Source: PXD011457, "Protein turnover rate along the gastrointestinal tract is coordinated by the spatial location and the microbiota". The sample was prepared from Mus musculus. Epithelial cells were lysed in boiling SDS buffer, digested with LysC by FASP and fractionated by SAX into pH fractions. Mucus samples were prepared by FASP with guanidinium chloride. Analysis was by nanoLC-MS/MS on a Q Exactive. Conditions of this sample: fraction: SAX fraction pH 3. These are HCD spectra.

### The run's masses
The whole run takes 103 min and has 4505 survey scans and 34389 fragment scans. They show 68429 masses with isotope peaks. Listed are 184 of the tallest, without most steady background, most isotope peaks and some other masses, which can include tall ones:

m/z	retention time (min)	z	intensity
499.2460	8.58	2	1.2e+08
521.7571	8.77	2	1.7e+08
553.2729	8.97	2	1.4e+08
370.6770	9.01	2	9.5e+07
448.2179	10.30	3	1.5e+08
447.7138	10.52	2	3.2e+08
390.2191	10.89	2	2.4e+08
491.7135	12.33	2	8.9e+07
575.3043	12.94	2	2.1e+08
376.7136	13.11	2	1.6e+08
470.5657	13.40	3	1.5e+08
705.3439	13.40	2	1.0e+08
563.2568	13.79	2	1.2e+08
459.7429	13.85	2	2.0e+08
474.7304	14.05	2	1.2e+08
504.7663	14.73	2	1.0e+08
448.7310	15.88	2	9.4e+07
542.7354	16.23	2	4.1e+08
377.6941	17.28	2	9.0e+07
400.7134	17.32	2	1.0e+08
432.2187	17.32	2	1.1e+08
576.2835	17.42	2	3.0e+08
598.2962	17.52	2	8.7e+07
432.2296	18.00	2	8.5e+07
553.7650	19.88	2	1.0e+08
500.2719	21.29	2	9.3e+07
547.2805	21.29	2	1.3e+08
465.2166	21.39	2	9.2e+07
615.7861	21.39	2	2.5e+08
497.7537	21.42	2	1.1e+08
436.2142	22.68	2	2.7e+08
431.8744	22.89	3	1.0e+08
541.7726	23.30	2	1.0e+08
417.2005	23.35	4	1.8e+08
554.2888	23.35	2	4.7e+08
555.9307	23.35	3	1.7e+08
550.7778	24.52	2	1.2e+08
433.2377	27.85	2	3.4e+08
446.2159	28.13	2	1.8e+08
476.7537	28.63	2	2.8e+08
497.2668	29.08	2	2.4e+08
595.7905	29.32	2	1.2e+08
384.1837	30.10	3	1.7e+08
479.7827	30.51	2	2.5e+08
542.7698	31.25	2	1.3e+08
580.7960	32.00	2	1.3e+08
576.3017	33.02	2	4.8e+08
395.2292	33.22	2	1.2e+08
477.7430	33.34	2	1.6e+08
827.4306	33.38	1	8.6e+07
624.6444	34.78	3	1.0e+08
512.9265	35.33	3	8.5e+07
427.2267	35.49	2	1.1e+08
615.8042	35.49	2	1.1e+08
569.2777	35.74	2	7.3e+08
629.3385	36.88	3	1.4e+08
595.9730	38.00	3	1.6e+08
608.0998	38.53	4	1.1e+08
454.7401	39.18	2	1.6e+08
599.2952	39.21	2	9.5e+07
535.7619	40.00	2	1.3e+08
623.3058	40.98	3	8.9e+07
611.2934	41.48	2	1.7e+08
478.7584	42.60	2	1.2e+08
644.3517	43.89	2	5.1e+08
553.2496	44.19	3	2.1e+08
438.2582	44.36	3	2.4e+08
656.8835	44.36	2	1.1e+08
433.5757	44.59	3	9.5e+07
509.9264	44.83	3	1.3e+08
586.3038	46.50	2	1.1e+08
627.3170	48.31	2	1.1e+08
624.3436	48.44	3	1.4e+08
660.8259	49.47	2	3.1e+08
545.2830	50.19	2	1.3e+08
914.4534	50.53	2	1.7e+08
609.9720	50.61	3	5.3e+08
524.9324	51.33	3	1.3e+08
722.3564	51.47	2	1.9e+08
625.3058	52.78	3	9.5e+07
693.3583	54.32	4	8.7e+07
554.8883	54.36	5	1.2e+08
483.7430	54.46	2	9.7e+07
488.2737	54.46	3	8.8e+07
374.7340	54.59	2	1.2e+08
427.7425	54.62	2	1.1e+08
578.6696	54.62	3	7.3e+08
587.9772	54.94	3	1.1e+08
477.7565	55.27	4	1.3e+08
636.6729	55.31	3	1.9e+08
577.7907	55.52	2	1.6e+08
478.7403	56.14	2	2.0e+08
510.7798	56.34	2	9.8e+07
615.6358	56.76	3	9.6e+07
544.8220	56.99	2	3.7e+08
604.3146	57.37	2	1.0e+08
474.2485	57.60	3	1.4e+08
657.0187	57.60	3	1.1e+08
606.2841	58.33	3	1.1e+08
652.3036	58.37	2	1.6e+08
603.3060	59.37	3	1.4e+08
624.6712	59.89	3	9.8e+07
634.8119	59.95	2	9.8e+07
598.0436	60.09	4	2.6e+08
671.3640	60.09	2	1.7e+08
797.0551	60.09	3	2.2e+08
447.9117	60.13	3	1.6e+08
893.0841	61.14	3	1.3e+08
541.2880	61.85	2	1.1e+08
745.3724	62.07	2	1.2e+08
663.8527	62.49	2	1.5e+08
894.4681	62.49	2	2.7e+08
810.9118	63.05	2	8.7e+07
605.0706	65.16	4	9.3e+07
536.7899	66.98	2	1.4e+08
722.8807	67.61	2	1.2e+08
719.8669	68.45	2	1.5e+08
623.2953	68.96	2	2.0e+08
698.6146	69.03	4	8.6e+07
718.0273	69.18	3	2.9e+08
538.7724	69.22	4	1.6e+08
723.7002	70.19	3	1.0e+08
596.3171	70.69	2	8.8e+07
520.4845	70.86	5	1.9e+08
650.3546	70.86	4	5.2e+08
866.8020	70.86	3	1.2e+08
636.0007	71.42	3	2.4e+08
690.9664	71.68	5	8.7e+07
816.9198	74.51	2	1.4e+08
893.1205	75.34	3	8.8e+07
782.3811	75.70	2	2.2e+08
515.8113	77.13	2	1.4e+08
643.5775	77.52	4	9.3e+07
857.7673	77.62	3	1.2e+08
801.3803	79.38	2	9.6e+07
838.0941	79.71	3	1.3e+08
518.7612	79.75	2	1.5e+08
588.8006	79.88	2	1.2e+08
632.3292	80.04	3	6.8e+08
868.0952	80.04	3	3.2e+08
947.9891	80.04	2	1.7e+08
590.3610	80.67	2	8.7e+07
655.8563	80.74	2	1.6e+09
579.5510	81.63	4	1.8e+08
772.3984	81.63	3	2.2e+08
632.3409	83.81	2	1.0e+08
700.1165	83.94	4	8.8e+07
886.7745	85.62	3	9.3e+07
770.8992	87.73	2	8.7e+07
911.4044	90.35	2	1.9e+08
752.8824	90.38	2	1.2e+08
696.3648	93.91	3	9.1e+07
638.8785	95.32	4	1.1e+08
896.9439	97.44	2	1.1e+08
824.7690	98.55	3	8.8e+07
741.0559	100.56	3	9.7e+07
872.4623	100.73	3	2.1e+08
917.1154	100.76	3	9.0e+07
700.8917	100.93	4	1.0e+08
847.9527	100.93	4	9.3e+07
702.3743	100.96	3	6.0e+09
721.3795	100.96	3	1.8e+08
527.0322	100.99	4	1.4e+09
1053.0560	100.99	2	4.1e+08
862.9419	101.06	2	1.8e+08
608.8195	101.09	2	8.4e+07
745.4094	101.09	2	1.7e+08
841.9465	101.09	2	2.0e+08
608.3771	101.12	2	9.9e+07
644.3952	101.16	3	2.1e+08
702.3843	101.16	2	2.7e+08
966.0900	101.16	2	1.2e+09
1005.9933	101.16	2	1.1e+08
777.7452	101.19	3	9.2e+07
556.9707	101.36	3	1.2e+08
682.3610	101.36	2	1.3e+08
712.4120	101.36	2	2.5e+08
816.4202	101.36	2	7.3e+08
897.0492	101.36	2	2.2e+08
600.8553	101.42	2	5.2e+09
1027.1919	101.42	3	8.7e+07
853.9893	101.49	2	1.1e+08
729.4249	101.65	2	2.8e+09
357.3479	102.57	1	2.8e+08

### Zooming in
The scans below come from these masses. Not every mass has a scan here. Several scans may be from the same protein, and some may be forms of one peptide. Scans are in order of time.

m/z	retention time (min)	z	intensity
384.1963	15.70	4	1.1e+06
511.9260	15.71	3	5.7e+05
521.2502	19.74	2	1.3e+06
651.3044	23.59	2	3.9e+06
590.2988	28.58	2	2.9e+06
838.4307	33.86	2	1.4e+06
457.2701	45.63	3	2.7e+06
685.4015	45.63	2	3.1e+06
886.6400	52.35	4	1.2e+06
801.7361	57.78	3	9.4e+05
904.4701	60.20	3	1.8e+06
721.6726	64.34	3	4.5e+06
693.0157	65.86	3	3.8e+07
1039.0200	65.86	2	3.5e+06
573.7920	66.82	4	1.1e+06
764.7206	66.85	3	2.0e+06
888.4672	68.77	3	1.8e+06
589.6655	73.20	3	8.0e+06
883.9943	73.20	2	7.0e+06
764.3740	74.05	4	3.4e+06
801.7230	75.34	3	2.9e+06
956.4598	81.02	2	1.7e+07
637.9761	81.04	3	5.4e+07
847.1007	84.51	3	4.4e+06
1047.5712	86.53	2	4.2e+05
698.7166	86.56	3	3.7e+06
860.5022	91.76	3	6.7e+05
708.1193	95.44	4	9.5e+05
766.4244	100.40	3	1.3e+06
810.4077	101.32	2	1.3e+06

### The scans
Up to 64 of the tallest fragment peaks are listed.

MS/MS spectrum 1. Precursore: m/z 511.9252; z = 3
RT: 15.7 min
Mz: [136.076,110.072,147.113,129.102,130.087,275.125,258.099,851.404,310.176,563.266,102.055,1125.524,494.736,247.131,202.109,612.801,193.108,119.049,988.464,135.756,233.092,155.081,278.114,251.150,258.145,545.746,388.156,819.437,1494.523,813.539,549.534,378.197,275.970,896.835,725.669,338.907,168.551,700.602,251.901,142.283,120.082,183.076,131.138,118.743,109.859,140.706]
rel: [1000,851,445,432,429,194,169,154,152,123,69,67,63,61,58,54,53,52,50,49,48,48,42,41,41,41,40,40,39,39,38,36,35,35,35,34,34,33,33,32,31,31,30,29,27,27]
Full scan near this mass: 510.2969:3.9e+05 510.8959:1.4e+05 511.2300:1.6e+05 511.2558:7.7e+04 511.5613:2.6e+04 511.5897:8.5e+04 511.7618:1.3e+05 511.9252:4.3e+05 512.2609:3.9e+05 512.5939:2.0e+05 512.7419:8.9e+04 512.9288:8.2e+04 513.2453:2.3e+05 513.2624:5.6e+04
Peak identities:
147.113,y(1) +K
310.176,y(2) +Y
275.125,b(2) +HH
1125.524,b(9)
563.266,b(9)^2
612.801,b(10)^2 +V
129.102,y(1)-18
130.087,y(1)-17
388.156,b(3)-18
247.131,a(2)
102.055,immonium E
110.072,immonium H
136.076,immonium Y
Sequence: HHMGTRYIEVYK (confidence 90%)

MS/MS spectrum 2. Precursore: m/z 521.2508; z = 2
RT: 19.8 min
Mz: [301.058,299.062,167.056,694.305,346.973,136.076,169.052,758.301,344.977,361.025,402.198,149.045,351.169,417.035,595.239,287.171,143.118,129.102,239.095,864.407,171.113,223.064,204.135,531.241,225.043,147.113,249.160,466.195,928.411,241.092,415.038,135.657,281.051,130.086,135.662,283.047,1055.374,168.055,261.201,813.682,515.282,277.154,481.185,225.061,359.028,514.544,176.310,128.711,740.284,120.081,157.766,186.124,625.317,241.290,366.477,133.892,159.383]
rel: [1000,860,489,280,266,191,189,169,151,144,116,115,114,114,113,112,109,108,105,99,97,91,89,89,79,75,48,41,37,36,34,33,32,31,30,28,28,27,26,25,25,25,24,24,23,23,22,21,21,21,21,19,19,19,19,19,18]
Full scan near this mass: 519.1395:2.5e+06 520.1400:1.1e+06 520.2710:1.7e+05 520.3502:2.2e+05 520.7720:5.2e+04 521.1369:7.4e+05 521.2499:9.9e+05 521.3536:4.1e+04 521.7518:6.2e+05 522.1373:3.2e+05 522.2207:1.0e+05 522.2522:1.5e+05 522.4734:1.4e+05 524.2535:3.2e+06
Peak identities:
147.113,y(1) +K
204.135,y(2) +G
351.169,y(3) +M(+15.99)
466.195,y(4) +D
595.239,y(5) +E
758.301,y(6) +Y
928.411,y(8) +GI
171.113,b(2) +LG
129.102,y(1)-18
130.086,y(1)-17
186.124,y(2)-18
287.171,y(3)-64
402.198,y(4)-64
531.241,y(5)-64
694.305,y(6)-64
864.407,y(8)-64
143.118,a(2)
136.076,immonium Y
Sequence: LGIYEDM(+15.99)GK (confidence 99%)

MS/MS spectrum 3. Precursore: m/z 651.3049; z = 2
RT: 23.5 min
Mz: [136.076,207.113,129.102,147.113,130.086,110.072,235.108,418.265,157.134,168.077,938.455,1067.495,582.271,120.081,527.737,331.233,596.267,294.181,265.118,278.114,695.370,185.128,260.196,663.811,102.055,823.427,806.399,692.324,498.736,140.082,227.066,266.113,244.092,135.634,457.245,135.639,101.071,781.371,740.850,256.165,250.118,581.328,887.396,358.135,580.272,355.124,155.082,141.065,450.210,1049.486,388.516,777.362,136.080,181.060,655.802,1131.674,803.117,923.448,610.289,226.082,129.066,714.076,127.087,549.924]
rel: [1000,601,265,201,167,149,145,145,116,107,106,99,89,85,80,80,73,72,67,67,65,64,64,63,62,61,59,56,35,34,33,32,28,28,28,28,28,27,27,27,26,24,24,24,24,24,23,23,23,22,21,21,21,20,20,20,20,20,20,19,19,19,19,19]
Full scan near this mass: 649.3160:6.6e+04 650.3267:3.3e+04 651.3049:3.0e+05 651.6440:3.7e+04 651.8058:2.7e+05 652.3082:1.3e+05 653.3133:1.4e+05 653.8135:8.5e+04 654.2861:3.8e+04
Peak identities:
147.113,y(1) +K
260.196,y(2) +L
331.233,y(3) +A
418.265,y(4) +S
581.328,y(5) +Y
695.370,y(6) +N
823.427,y(7) +Q
938.455,y(8) +D
1067.495,y(9) +E
235.108,b(2) +AY
129.102,y(1)-18
130.086,y(1)-17
806.399,y(7)-17
1049.486,y(9)-18
207.113,a(2)
157.134,AL-28 internal
185.128,AL internal
244.092,DQ internal
250.118,NY-28 internal
278.114,NY internal
358.135,DQN internal
101.071,immonium Q
102.055,immonium E
136.076,immonium Y
Sequence: AYEDQNYSALK (confidence 99%)

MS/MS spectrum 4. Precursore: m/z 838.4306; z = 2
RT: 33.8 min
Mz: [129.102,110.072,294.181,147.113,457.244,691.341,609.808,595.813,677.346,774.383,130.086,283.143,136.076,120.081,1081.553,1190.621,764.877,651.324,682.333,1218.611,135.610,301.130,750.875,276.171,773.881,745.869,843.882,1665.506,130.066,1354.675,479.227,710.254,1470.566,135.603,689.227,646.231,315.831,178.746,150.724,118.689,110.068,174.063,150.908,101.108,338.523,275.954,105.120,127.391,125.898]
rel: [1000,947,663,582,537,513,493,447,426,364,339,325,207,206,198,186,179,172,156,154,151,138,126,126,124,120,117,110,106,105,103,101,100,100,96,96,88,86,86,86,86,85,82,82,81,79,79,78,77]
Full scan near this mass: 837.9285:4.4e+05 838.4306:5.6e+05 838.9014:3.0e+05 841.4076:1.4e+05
Peak identities:
147.113,y(1) +K
294.181,y(2) +F
457.244,y(3) +Y
651.324,y(5) +GH
773.881,y(13)^2
1081.553,b(10)
1218.611,b(11) +H
609.808,b(11)^2
691.341,b(12)^2 +Y
764.877,b(13)^2 +F
129.102,y(1)-18
130.086,y(1)-17
276.171,y(2)-18
682.333,b(12)-18^2
101.108,a(1)
1190.621,a(11)
301.130,HY internal
110.072,immonium H
120.081,immonium F
136.076,immonium Y
774.383,y(13)^2+i
Sequence: KGPQGVRDWGHYFK isolated at M+1 (confidence 90%)

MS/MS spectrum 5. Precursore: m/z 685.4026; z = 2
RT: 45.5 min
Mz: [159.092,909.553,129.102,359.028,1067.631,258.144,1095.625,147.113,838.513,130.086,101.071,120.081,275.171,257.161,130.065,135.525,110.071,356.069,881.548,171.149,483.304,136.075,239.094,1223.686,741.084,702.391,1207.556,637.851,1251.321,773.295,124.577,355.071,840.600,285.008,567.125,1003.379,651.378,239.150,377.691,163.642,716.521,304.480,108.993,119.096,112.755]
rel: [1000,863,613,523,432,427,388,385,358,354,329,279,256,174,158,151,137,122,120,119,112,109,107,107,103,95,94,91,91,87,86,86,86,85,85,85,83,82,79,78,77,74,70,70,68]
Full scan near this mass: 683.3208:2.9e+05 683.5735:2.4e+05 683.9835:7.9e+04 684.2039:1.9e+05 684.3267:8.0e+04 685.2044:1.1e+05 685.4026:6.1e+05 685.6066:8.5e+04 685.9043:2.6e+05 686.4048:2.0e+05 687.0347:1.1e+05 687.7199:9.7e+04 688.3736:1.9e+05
Peak identities:
147.113,y(1) +K
275.171,y(2) +Q
483.304,b(4)
838.513,b(7) +LLE
909.553,b(8) +A
1095.625,b(9) +W
1223.686,b(10) +Q
129.102,y(1)-18
130.086,y(1)-17
257.161,y(2)-18
258.144,y(2)-17
171.149,a(2)
1067.631,a(9)
101.071,immonium Q
159.092,immonium W
Sequence: VVQRLLEAWQK (confidence 99%)

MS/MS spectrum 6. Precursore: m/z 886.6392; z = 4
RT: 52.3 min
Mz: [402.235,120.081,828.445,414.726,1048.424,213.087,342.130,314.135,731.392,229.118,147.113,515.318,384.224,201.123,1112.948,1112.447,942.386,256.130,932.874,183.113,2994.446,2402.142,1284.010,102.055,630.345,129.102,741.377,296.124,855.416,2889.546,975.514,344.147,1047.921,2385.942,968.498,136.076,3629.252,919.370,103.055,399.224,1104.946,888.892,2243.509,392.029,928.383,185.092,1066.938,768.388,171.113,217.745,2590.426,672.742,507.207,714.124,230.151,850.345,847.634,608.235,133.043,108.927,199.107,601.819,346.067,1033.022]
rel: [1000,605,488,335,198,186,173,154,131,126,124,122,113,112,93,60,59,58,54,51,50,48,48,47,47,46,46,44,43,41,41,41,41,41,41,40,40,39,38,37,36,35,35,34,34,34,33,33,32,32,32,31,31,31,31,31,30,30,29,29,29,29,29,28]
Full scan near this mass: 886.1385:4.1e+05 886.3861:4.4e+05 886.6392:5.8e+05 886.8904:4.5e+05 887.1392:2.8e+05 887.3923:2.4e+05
Peak identities:
147.113,y(1) +K
402.235,y(4) +PGT
515.318,y(5) +I
630.345,y(6) +D
731.392,y(7) +T
828.445,y(8) +P
414.726,y(8)^2
975.514,y(9) +F
229.118,b(2) +LD
344.147,b(3) +D
1284.010,b(22)^2
129.102,y(1)-18
230.151,y(2)-18
384.224,y(4)-18
1104.946,b(19)-17^2
201.123,a(2)
171.113,TP-28 internal
185.092,PS internal
199.107,TP internal
213.087,DP internal
256.130,PGT internal
296.124,TPD-18 internal
314.135,TPD internal
342.130,PDE internal
102.055,immonium E
120.081,immonium F
133.043,immonium C(cam)
136.076,immonium Y
Sequence: LDDPSC(+57.02)PRPEC(+57.02)YRSC(+57.02)GSSTPDEFPTDIPGTK isolated at M+2 (confidence 90%)

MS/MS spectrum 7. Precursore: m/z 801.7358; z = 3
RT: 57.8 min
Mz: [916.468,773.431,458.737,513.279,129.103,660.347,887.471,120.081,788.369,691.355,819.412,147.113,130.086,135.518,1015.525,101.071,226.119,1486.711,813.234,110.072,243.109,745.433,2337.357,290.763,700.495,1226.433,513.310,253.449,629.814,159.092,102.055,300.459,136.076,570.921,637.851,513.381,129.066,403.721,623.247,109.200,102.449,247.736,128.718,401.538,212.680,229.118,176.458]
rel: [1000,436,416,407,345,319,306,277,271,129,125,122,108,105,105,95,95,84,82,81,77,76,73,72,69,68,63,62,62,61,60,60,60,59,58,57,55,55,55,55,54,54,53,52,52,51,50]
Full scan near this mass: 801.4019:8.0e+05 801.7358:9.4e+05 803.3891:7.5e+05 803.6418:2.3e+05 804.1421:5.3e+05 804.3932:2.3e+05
Peak identities:
147.113,y(1) +K
691.355,y(5)
819.412,y(6) +Q
916.468,y(7) +P
458.737,y(7)^2
513.279,b(4)
660.347,b(5) +F
773.431,b(6) +L
887.471,b(7) +N
1015.525,b(8) +Q
629.814,b(10)^2 +NE
129.103,y(1)-18
130.086,y(1)-17
513.310,y(4)-18
745.433,a(6)
226.119,PQ internal
229.118,LD internal
243.109,NQ internal
101.071,immonium Q
102.055,immonium E
120.081,immonium F
Sequence: RIQDFLNQNELDPQC(+57.02)VERK isolated at M+1 (confidence 99%)

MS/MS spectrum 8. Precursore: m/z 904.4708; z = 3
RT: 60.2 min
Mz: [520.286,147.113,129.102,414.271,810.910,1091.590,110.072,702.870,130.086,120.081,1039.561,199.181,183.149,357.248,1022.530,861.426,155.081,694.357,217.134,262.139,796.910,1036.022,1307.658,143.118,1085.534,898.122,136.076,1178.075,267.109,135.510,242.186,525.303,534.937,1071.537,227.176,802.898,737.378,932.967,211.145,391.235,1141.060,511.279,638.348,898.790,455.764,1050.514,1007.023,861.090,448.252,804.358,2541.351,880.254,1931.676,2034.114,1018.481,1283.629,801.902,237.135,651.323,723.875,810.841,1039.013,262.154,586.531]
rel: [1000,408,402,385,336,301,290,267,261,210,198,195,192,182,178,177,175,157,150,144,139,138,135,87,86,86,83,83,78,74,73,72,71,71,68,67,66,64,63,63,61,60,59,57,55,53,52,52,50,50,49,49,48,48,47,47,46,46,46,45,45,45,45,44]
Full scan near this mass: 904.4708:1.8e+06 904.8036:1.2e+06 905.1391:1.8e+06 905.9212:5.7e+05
Peak identities:
147.113,y(1) +K
357.248,y(3) +PL
414.271,y(4) +G
1091.590,y(10)
1307.658,y(12) +SE
1050.514,y(20)^2
1039.561,b(10)
520.286,b(10)^2
638.348,b(12)^2 +VH
702.870,b(13)^2 +E
810.910,b(15)^2 +SE
932.967,b(17)^2 +PF
1085.534,b(20)^2 +SFA
1178.075,b(22)^2 +QG
129.102,y(1)-18
130.086,y(1)-17
242.186,y(2)-18
525.303,y(5)-17
1022.530,b(10)-17
511.279,b(10)-18^2
694.357,b(13)-17^2
737.378,b(14)-18^2
801.902,b(15)-18^2
1141.060,b(21)-17^2
898.790,p-17^3
155.081,GP internal
183.149,PL-28 internal
211.145,PL internal
237.135,VH internal
267.109,HE internal
110.072,immonium H
120.081,immonium F
Sequence: EGRIRGAALDVHESEPFSFAQGPLK (confidence 90%)

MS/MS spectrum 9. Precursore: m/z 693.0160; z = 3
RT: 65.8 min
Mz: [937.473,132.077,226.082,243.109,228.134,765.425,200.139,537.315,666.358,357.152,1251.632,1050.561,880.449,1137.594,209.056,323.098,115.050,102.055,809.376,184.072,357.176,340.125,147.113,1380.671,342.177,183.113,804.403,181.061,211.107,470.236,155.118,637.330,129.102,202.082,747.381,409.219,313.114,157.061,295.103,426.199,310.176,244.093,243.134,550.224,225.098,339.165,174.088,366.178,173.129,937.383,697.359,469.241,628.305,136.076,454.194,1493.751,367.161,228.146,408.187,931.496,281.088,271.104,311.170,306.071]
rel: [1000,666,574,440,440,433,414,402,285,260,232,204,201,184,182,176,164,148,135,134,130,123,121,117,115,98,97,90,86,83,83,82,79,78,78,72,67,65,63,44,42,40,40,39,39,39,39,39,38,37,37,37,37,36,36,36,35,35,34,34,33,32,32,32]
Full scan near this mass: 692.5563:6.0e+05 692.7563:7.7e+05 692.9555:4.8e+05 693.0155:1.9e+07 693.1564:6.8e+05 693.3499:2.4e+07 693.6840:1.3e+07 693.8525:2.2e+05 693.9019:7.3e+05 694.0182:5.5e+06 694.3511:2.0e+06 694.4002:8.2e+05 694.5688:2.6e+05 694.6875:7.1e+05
Peak identities:
147.113,y(1) +K
310.176,y(2) +Y
537.315,y(4) +AR
666.358,y(5) +E
765.425,y(6) +V
880.449,y(7) +D
937.473,y(8) +G
469.241,y(8)^2
1050.561,y(9) +L
1137.594,y(10) +S
1251.632,y(11) +N
1380.671,y(12) +E
1493.751,y(13) +L
747.381,y(13)^2
804.403,y(14)^2 +N
243.109,b(2) +NQ
357.152,b(3) +N
470.236,b(4) +I
697.359,b(6) +NL
129.102,y(1)-18
225.098,b(2)-18
226.082,b(2)-17
340.125,b(3)-17
809.376,b(7)-17
174.088,NS-28 internal
184.072,NS-18 internal
200.139,NI-28 internal
202.082,NS internal
228.134,NI internal
228.146,AR internal
243.134,LE internal
244.093,EN internal
339.165,NLE-18 internal
342.177,NIN internal
357.176,NLE internal
102.055,immonium E
136.076,immonium Y
Sequence: NQNINLENSLGDVEARYK (confidence 99%)

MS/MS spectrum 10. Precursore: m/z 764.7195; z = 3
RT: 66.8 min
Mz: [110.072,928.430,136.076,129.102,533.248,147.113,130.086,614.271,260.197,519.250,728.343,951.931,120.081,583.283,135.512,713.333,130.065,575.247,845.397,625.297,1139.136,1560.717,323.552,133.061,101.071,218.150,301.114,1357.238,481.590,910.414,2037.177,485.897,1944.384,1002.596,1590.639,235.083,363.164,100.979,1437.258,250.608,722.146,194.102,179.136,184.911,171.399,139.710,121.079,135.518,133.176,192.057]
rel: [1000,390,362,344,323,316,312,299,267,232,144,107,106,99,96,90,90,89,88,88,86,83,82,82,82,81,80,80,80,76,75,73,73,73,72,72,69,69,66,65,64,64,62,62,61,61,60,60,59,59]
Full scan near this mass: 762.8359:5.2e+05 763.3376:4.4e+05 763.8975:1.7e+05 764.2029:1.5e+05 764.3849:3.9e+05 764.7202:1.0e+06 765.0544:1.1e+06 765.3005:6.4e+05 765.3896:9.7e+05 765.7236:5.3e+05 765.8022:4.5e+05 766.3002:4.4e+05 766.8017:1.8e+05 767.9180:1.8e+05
Peak identities:
147.113,y(1) +K
260.197,y(2) +L
614.271,b(5)
713.333,b(6) +V
928.430,b(8) +SQ
533.248,b(9)^2 +H
728.343,b(12)^2 +VYQ
845.397,b(14)^2 +AY
129.102,y(1)-18
130.086,y(1)-17
910.414,b(8)-18
951.931,b(16)-17^2
363.164,YQA internal
101.071,immonium Q
110.072,immonium H
136.076,immonium Y
Sequence: C(+57.02)RAPEVSQHVYQAYETILK (confidence 90%)

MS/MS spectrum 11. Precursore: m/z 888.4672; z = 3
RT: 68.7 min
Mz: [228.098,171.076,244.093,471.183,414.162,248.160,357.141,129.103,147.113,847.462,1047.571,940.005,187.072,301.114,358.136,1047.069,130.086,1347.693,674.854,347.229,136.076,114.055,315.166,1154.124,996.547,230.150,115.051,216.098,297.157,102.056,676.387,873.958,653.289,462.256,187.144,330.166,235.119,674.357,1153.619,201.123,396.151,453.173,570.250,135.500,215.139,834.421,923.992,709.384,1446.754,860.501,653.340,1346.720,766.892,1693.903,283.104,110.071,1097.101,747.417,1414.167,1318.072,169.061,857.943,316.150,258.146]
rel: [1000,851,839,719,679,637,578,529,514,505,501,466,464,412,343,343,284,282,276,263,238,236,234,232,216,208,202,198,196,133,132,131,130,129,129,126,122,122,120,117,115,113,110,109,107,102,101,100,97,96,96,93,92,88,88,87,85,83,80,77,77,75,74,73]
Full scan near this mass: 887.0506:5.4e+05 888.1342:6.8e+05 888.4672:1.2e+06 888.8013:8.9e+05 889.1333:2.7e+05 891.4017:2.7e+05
Peak identities:
147.113,y(1) +K
248.160,y(2) +T
347.229,y(3) +V
462.256,y(4) +D
676.387,y(6) +TL
747.417,y(7) +A
860.501,y(8) +L
1346.720,y(12)
847.462,y(15)^2 +PHL
940.005,y(17)^2 +GQ
996.547,y(18)^2 +L
1047.069,y(19)^2 +T
1153.619,y(22)^2 +GGV
115.051,b(1) +(+43.01)-A
358.136,b(4) +GGE
129.103,y(1)-18
130.086,y(1)-17
230.150,y(2)-18
244.093,GGE internal
258.146,GVT internal
301.114,GGEG internal
315.166,GGVT internal
316.150,DVT internal
330.166,TLD internal
102.056,immonium E
110.071,immonium H
1047.571,y(19)^2+i
1154.124,y(22)^2+i
Sequence: (+43.01)-AGGEGGVTLGQPHLSRQDLATLDVTK (confidence 85%)

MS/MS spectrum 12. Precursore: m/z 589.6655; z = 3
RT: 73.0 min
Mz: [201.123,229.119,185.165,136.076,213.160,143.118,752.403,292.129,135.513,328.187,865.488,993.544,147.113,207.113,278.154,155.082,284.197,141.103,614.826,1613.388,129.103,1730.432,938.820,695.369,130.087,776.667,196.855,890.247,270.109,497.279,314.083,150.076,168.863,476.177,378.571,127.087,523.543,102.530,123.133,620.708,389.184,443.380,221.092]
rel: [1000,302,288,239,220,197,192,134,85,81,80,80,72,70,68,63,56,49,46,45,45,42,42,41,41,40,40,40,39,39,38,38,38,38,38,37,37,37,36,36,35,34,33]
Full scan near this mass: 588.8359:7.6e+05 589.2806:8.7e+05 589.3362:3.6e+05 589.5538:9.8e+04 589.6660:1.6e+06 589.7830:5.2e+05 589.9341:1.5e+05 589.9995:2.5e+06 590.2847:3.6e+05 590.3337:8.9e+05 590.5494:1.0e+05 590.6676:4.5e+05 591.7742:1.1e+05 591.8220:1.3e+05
Peak identities:
147.113,y(1) +K
752.403,y(6)
865.488,y(7) +L
993.544,y(9) +GA
497.279,y(9)^2
229.119,b(2) +DI
328.187,b(3) +V
129.103,y(1)-18
130.087,y(1)-17
201.123,a(2)
185.165,IV-28 internal
213.160,IV internal
221.092,YG internal
284.197,LVA internal
292.129,AYG internal
136.076,immonium Y
Sequence: DIVLVAYGALGTQRYK (confidence 90%)

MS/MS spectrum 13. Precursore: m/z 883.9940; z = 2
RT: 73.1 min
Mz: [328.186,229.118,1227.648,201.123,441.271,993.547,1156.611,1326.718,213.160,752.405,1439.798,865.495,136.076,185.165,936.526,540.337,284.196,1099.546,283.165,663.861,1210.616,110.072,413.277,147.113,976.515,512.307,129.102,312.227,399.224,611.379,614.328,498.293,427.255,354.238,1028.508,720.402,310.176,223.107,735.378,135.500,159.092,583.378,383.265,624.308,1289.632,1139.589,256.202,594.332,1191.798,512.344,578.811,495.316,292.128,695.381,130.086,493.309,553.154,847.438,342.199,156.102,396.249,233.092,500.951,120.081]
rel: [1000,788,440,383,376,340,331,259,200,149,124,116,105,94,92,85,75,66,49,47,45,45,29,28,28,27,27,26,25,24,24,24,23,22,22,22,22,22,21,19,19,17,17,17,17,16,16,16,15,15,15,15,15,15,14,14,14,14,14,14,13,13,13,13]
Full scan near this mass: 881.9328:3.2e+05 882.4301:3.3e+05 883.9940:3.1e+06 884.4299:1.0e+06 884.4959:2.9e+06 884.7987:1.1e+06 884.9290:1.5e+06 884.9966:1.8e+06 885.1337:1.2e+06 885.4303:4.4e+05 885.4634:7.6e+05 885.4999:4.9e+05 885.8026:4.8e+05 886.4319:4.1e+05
The same neutral mass as scan 12, in a different charge state and at about the same time. Recurring here: that scan's b(2), b(3), y(1), y(6), y(7) and y(9).
Peak identities:
147.113,y(1) +K
310.176,y(2) +Y
594.332,y(4) +QR
695.381,y(5) +T
752.405,y(6) +G
865.495,y(7) +L
936.526,y(8) +A
993.547,y(9) +G
1156.611,y(10) +Y
578.811,y(10)^2
1227.648,y(11) +A
614.328,y(11)^2
1326.718,y(12) +V
663.861,y(12)^2
1439.798,y(13) +L
720.402,y(13)^2
229.118,b(2) +DI
328.186,b(3) +V
441.271,b(4) +L
540.337,b(5) +V
611.379,b(6) +A
129.102,y(1)-18
130.086,y(1)-17
735.378,y(6)-17
976.515,y(9)-17
1139.589,y(10)-17
1210.616,y(11)-17
201.123,a(2)
413.277,a(4)
512.344,a(5)
583.378,a(6)
185.165,IV-28 internal
213.160,IV internal
284.196,LVA internal
292.128,AYG internal
312.227,VLV internal
383.265,VLVA internal
136.076,immonium Y
Sequence: DIVLVAYGALGTQRYK (confidence 99%)

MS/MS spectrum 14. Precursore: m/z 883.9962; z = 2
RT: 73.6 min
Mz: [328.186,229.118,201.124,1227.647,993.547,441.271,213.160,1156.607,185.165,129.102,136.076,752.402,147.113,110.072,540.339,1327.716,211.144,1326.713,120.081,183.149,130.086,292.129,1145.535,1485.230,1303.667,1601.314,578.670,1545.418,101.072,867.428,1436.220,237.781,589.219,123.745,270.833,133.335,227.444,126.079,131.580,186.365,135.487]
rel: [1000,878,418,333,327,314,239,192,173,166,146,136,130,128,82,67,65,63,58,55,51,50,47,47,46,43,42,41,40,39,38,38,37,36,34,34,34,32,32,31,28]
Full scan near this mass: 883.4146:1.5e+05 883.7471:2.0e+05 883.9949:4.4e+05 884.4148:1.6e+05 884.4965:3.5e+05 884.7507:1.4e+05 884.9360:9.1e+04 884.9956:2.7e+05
The same neutral mass as scan 12, in a different charge state. Recurring here: that scan's b(2), b(3), y(1), y(6) and y(9).
Peak identities:
147.113,y(1) +K
752.402,y(6)
993.547,y(9) +GAL
1156.607,y(10) +Y
1227.647,y(11) +A
1326.713,y(12) +V
229.118,b(2) +DI
328.186,b(3) +V
441.271,b(4) +L
540.339,b(5) +V
129.102,y(1)-18
130.086,y(1)-17
201.124,a(2)
185.165,IV-28 internal
213.160,IV internal
292.129,AYG internal
101.072,immonium Q
136.076,immonium Y
1327.716,y(12)+i
Sequence: DIVLVAYGALGTQRYK (confidence 99%)

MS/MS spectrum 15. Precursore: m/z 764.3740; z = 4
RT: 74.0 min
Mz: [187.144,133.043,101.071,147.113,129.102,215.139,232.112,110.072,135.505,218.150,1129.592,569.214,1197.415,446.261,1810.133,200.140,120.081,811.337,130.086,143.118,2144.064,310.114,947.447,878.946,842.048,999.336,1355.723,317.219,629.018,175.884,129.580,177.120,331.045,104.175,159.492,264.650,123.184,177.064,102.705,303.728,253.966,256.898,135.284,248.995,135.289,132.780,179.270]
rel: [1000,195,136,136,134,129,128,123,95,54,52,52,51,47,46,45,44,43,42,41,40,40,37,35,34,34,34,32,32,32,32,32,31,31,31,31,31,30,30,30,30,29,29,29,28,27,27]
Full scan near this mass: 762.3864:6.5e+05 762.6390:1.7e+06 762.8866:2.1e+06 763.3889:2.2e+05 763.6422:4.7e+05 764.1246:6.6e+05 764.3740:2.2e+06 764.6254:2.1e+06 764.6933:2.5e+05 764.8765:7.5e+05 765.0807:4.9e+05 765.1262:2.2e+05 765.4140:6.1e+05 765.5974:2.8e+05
Peak identities:
147.113,y(1) +K
218.150,y(2) +A
317.219,y(3) +V
446.261,y(4) +E
1129.592,y(9)
215.139,b(2) +TI
129.102,y(1)-18
130.086,y(1)-17
200.140,y(2)-18
187.144,a(2)
310.114,GDH internal
110.072,immonium H
120.081,immonium F
133.043,immonium C(cam)
Sequence: TIC(+57.02)VGDHIEC(+57.02)INGENIVGWRHFEVAK isolated at M+1 (confidence 35%); TIC(+57.02)VGDHIEC(+57.02)IN(+0.98)GENIVGWRHFEVAK (confidence 20%); TIC(+57.02)VGDHIEC(+57.02)INGEN(+0.98)IVGWRHFEVAK (confidence 5%)

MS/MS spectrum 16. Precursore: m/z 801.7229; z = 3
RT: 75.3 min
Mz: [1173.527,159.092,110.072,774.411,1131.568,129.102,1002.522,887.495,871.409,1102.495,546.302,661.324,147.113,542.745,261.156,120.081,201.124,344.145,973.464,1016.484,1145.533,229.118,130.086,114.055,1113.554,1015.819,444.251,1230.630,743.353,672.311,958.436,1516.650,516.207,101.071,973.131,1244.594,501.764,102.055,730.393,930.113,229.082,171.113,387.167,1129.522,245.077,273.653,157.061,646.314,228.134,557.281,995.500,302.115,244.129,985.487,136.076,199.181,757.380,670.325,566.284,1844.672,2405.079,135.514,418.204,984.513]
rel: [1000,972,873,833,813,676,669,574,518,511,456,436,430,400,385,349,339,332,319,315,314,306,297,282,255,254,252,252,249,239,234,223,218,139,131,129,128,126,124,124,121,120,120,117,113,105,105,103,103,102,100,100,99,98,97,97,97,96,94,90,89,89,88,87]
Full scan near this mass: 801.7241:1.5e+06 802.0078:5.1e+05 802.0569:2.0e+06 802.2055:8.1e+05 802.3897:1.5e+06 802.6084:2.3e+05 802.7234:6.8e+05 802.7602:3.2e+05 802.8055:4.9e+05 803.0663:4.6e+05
Peak identities:
147.113,y(1) +K
261.156,y(2) +N
546.302,y(4) +RE
273.653,y(4)^2
661.324,y(5) +D
774.411,y(6) +L
887.495,y(7) +I
444.251,y(7)^2
1002.522,y(8) +D
501.764,y(8)^2
1131.568,y(9) +E
566.284,y(9)^2
1230.630,y(10) +V
114.055,b(1) +(+42.01)-A
229.082,b(2) +D
516.207,b(4) +WT
672.311,b(5) +R
743.353,b(6) +A
871.409,b(7) +Q
958.436,b(8) +S
1102.495,b(10) +SG
1173.527,b(11) +A
1516.650,b(14) +VED
129.102,y(1)-18
130.086,y(1)-17
244.129,y(2)-17
757.380,y(6)-17
984.513,y(8)-18
985.487,y(8)-17
1113.554,y(9)-18
557.281,y(9)-18^2
542.745,b(10)-18^2
387.167,a(3)
1145.533,a(11)
171.113,AV internal
201.124,VE-28 internal
228.134,GAV internal
229.118,VE internal
245.077,ED internal
302.115,DW internal
344.145,VED internal
101.071,immonium Q
102.055,immonium E
159.092,immonium W
Sequence: (+42.01)-ADWTRAQSSGAVEDILDRENK (confidence 99%)

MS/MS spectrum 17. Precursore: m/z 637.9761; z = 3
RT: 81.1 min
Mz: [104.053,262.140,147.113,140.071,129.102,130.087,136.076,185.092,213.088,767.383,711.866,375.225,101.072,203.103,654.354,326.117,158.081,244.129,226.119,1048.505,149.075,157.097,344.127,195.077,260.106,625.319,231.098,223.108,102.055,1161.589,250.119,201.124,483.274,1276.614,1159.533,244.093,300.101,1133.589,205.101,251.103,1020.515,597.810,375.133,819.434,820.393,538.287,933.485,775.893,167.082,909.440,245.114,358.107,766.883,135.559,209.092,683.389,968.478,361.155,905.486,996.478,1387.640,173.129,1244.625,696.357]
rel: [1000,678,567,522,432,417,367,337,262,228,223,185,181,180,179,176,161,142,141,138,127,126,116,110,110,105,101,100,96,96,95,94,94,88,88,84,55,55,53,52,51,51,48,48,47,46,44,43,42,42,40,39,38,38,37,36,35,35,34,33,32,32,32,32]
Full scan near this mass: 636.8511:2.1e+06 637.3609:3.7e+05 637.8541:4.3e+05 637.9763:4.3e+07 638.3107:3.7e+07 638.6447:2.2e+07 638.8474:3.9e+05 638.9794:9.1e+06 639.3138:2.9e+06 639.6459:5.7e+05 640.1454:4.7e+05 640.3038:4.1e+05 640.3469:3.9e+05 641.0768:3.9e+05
Peak identities:
147.113,y(1) +K
262.140,y(2) +D
375.225,y(3) +L
538.287,y(4) +Y
625.319,y(5) +S
696.357,y(6) +A
483.274,y(8)^2 +RL
597.810,y(10)^2 +ND
654.354,y(11)^2 +L
711.866,y(12)^2 +D
775.893,y(13)^2 +Q
231.098,b(2) +ET
129.102,y(1)-18
130.087,y(1)-17
244.129,y(2)-18
245.114,y(2)-17
766.883,y(13)-18^2
767.383,y(13)-17^2
213.088,b(2)-18
344.127,b(3)-18
102.055,a(1)
203.103,a(2)
223.108,SY-28 internal
244.093,QD internal
251.103,SY internal
260.106,MQ internal
361.155,TMQ internal
375.133,MQD internal
101.072,immonium Q
104.053,immonium M
136.076,immonium Y
Sequence: ETMQDLNDRLASYLDK (confidence 99%)

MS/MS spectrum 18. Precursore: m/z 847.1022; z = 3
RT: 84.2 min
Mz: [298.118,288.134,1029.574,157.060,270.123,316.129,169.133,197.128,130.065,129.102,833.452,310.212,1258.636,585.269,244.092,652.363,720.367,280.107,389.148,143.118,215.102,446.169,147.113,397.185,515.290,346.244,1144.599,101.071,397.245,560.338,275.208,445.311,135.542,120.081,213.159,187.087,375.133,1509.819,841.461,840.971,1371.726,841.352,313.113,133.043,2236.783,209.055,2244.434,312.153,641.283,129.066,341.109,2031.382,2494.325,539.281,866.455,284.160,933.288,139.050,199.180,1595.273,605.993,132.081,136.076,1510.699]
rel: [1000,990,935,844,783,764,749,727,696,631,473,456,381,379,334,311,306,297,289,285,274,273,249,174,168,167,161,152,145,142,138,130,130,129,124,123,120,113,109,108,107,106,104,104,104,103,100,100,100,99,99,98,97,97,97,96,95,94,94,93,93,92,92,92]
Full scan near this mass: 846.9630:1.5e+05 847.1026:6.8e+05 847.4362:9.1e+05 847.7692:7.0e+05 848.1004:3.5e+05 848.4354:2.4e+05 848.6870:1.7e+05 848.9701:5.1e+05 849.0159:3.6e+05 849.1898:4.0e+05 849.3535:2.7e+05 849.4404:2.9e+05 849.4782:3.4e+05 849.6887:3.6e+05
Peak identities:
147.113,y(1) +K
275.208,y(2) +K
346.244,y(3) +A
445.311,y(4) +V
560.338,y(5) +D
720.367,y(6) +C(+57.02)
833.452,y(7) +L
1029.574,y(9) +PV
515.290,y(9)^2
1144.599,y(10) +D
1258.636,y(11) +N
1371.726,y(12) +L
840.971,y(15)^2 +PVL
316.129,b(2) +EW
1510.699,b(13)
129.102,y(1)-18
298.118,b(2)-18
397.185,b(3)-18
841.352,b(7)-18
288.134,a(2)
284.160,SPV internal
310.212,PVL internal
312.153,DPV internal
375.133,C(+57.02)DV internal
389.148,LC(+57.02)D internal
397.245,SPVL internal
446.169,C(+57.02)DVA internal
585.269,PVLC(+57.02)D internal
652.363,PVLLND internal
101.071,immonium Q
133.043,immonium C(cam)
Sequence: EWVDQNSPVLLNDPVLC(+57.02)DVAKK (confidence 99%)

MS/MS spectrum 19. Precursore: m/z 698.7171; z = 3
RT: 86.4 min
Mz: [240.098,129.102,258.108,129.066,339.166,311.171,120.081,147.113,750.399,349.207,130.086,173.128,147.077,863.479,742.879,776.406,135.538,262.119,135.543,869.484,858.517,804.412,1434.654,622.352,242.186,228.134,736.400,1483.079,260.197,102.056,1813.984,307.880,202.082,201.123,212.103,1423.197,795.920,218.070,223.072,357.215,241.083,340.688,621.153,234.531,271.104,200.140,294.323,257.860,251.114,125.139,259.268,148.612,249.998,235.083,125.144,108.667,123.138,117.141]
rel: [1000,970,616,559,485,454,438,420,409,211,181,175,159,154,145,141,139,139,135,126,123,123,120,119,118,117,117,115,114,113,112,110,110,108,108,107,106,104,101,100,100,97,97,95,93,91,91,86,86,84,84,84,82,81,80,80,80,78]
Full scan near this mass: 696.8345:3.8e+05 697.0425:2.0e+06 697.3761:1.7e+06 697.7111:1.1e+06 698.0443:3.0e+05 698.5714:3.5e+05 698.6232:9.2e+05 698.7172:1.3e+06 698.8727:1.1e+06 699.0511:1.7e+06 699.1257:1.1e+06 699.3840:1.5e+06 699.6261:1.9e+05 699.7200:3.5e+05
Peak identities:
147.113,y(1) +K
260.197,y(2) +L
622.352,y(5) +TFN
736.400,y(6) +N
869.484,y(15)^2
258.108,b(2) +EQ
129.102,y(1)-18
130.086,y(1)-17
242.186,y(2)-18
357.215,y(3)-17
240.098,b(2)-18
241.083,b(2)-17
339.166,b(3)-18
102.056,a(1)
120.081,immonium F
Sequence: EQVLSVSRAFQINTFNLK (confidence 90%)

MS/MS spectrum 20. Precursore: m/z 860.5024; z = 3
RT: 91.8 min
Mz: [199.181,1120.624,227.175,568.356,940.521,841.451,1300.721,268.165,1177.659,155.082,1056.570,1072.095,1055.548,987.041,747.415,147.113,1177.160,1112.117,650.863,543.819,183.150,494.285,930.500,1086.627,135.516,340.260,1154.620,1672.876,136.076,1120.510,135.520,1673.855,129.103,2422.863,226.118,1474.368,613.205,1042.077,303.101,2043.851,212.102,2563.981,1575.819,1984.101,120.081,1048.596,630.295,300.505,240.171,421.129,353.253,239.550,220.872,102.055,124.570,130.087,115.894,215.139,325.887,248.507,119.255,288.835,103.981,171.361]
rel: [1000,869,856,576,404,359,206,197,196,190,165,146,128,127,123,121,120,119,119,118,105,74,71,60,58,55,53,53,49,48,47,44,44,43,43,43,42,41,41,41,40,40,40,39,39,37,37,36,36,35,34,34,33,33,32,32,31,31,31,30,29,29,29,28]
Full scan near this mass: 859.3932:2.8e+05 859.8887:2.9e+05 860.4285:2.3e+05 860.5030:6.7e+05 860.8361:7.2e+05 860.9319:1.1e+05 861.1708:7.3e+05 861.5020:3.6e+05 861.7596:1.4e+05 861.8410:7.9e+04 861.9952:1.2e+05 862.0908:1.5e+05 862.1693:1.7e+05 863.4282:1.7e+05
Peak identities:
147.113,y(1) +K
568.356,y(5)
841.451,y(8) +GSE
940.521,y(9) +V
1055.548,y(10) +D
1154.620,y(11) +V
930.500,y(17)^2
987.041,y(18)^2 +I
1072.095,y(20)^2 +GL
1120.624,y(21)^2 +P
747.415,y(21)^3
1177.160,y(22)^2 +L
227.175,b(2) +LI
340.260,b(3) +L
129.103,y(1)-18
130.087,y(1)-17
1112.117,y(21)-17^2
199.181,a(2)
155.082,PG internal
268.165,LPG internal
102.055,immonium E
136.076,immonium Y
1177.659,y(22)^2+i
Sequence: LILPGLISSRIYVVDVGSEPRAPK (confidence 90%)

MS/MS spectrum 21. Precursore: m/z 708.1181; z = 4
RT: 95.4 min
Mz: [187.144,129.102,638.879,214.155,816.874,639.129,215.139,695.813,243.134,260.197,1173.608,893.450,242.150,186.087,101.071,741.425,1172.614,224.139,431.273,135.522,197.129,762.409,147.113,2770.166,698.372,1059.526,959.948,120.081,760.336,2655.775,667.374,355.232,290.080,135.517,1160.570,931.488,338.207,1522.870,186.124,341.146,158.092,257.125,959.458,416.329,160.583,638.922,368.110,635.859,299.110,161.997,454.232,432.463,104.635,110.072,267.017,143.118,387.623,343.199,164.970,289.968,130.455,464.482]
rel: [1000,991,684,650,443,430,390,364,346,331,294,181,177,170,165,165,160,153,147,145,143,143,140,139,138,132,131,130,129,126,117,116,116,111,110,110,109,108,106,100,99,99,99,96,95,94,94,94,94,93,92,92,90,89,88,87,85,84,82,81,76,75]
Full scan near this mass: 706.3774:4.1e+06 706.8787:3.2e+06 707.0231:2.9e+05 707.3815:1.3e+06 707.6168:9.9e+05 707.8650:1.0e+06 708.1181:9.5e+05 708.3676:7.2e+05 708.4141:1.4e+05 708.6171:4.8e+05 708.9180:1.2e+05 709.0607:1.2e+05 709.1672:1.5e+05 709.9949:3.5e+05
Peak identities:
147.113,y(1) +K
431.273,y(3) +QR
762.409,y(6) +TTE
893.450,y(7) +M
695.813,y(11)^2
760.336,y(12)^2 +E
816.874,y(13)^2 +L
215.139,b(2) +TI
343.199,b(3) +Q
129.102,y(1)-18
197.129,b(2)-18
454.232,b(4)-17
667.374,b(6)-18
187.144,a(2)
101.071,immonium Q
110.072,immonium H
Sequence: TIQQTLILANVLEAC(+57.02)EHMTTEQRK isolated at M+2 (confidence 90%)

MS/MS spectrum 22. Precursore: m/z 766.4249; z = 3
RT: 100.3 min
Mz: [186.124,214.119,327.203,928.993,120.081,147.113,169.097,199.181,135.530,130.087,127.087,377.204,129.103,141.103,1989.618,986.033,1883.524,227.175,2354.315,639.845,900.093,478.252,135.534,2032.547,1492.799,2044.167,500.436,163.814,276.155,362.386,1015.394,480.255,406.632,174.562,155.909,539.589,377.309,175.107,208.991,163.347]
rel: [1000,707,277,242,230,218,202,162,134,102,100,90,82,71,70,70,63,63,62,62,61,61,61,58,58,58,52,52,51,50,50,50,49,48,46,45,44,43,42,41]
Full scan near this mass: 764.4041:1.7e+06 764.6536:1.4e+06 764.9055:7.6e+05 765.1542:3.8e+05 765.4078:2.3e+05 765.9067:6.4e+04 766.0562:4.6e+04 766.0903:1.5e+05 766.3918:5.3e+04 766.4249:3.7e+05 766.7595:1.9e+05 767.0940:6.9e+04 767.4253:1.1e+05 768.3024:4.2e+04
Peak identities:
147.113,y(1) +K
276.155,y(2) +E
377.204,y(3) +T
478.252,y(4) +T
928.993,y(16)^2
214.119,b(2) +NV
327.203,b(3) +L
129.103,y(1)-18
130.087,y(1)-17
186.124,a(2)
199.181,LI-28 internal
227.175,LI internal
120.081,immonium F
Sequence: NVLITDFFGSVRKVEITTEK isolated at M+1 (confidence 90%)

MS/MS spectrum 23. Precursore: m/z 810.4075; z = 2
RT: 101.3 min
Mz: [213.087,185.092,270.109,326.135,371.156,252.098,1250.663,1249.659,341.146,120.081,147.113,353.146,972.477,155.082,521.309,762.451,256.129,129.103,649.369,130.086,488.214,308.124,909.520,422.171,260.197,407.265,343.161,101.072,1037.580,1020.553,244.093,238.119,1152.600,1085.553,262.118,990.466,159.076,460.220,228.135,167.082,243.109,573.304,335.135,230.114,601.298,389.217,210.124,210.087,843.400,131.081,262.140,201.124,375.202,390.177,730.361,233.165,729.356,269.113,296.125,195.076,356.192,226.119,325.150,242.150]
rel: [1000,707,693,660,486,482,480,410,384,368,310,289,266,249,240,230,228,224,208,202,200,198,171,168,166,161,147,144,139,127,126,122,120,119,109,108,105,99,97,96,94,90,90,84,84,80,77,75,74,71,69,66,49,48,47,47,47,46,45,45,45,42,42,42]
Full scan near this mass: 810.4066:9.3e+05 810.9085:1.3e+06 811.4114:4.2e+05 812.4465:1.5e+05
Peak identities:
147.113,y(1) +K
260.197,y(2) +L
407.265,y(3) +F
521.309,y(4) +N
649.369,y(5) +Q
762.451,y(6) +L
909.520,y(7) +F
1037.580,y(8) +Q
1152.600,y(9) +D
1249.659,y(10) +P
213.087,b(2) +DP
270.109,b(3) +G
371.156,b(4) +T
129.103,y(1)-18
130.086,y(1)-17
1020.553,y(8)-17
195.076,b(2)-18
252.098,b(3)-18
353.146,b(4)-18
185.092,a(2)
343.161,a(4)
131.081,GT-28 internal
155.082,PG internal
159.076,GT internal
238.119,PGT-18 internal
242.150,LQ internal
243.109,QN internal
244.093,DQ internal
256.129,PGT internal
262.118,NF internal
341.146,PDQ internal
356.192,LQN internal
375.202,NFL internal
389.217,QFL internal
390.177,QNF internal
488.214,PDQF internal
601.298,PDQFL internal
729.356,PDQFLQ internal
101.072,immonium Q
120.081,immonium F
1250.663,y(10)+i
Sequence: DPGTPDQFLQNFLK (confidence 99%)

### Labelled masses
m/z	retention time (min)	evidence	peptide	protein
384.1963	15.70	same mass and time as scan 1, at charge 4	HHMGTRYIEVYK	Esrp1
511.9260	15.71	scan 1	HHMGTRYIEVYK	Esrp1
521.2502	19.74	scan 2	LGIYEDM(+15.99)GK	Naga
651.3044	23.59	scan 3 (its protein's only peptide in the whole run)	AYEDQNYSALK	Capn5 (rests on one peptide)
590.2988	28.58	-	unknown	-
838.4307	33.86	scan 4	KGPQGVRDWGHYFK isolated at M+1	Krt18 (or a close relative)
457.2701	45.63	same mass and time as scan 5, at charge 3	VVQRLLEAWQK	Abcc3
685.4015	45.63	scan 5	VVQRLLEAWQK	Abcc3
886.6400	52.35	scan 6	LDDPSC(+57.02)PRPEC(+57.02)YRSC(+57.02)GSSTPDEFPTDIPGTK isolated at M+2	Eif2s3x
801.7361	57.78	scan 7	RIQDFLNQNELDPQC(+57.02)VERK isolated at M+1	Abcc3
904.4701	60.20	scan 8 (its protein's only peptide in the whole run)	EGRIRGAALDVHESEPFSFAQGPLK	Ctbp2 (rests on one peptide)
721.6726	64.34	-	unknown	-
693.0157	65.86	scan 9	NQNINLENSLGDVEARYK	Krt18 (or a close relative)
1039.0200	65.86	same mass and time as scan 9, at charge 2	NQNINLENSLGDVEARYK	Krt18 (or a close relative)
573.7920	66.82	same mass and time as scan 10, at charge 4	C(+57.02)RAPEVSQHVYQAYETILK	Ap1b1
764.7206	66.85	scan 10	C(+57.02)RAPEVSQHVYQAYETILK	Ap1b1
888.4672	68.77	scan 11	(+43.01)-AGGEGGVTLGQPHLSRQDLATLDVTK	Eif2s3x
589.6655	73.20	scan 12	DIVLVAYGALGTQRYK	Akr1c13 (or a close relative)
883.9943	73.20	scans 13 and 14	DIVLVAYGALGTQRYK	Akr1c13 (or a close relative)
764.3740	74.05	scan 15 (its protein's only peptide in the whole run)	TIC(+57.02)VGDHIEC(+57.02)INGENIVGWRHFEVAK isolated at M+1 (only a guess)	Gipc2, if the peptide is right (rests on one peptide)
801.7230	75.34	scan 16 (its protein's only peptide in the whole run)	(+42.01)-ADWTRAQSSGAVEDILDRENK	Bet1l (rests on one peptide)
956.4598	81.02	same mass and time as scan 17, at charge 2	ETMQDLNDRLASYLDK	Krt18 (or a close relative)
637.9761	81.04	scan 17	ETMQDLNDRLASYLDK	Krt18 (or a close relative)
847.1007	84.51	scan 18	EWVDQNSPVLLNDPVLC(+57.02)DVAKK	Akr1c13
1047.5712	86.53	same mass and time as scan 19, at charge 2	EQVLSVSRAFQINTFNLK	Lamp2
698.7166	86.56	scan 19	EQVLSVSRAFQINTFNLK	Lamp2
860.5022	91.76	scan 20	LILPGLISSRIYVVDVGSEPRAPK	Selenbp1 (or a close relative)
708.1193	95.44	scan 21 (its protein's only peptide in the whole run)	TIQQTLILANVLEAC(+57.02)EHMTTEQRK isolated at M+2	Exosc3 (rests on one peptide)
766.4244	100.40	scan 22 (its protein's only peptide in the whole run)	NVLITDFFGSVRKVEITTEK isolated at M+1	Pigk (rests on one peptide)
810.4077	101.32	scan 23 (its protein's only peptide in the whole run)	DPGTPDQFLQNFLK	Sult2b1 (rests on one peptide)

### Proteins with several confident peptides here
- Scans 4, 9 and 17: 3 peptides of Keratin, type I cytoskeletal 18 (Krt18, P05784). These scans cover residues 74-89, 111-124 and 308-325 of its 423 residues.
- Scans 5 and 7: 2 peptides of ATP-binding cassette sub-family C member 3 (Abcc3, B2RX12). These scans cover residues 252-262 and 600-618 of its 1523 residues.
- Scans 6 and 11: 2 peptides of Eukaryotic translation initiation factor 2 subunit 3, X-linked (Eif2s3x, Q9Z0N1). These scans cover residues 2-27 and 91-121 of its 472 residues.
- Scans 12, 13, 14 and 18: 2 peptides of Aldo-keto reductase family 1 member C13 (Akr1c13, Q8VC28). These scans cover residues 210-247 of its 323 residues. 1 of the peptides could also come from a close relative.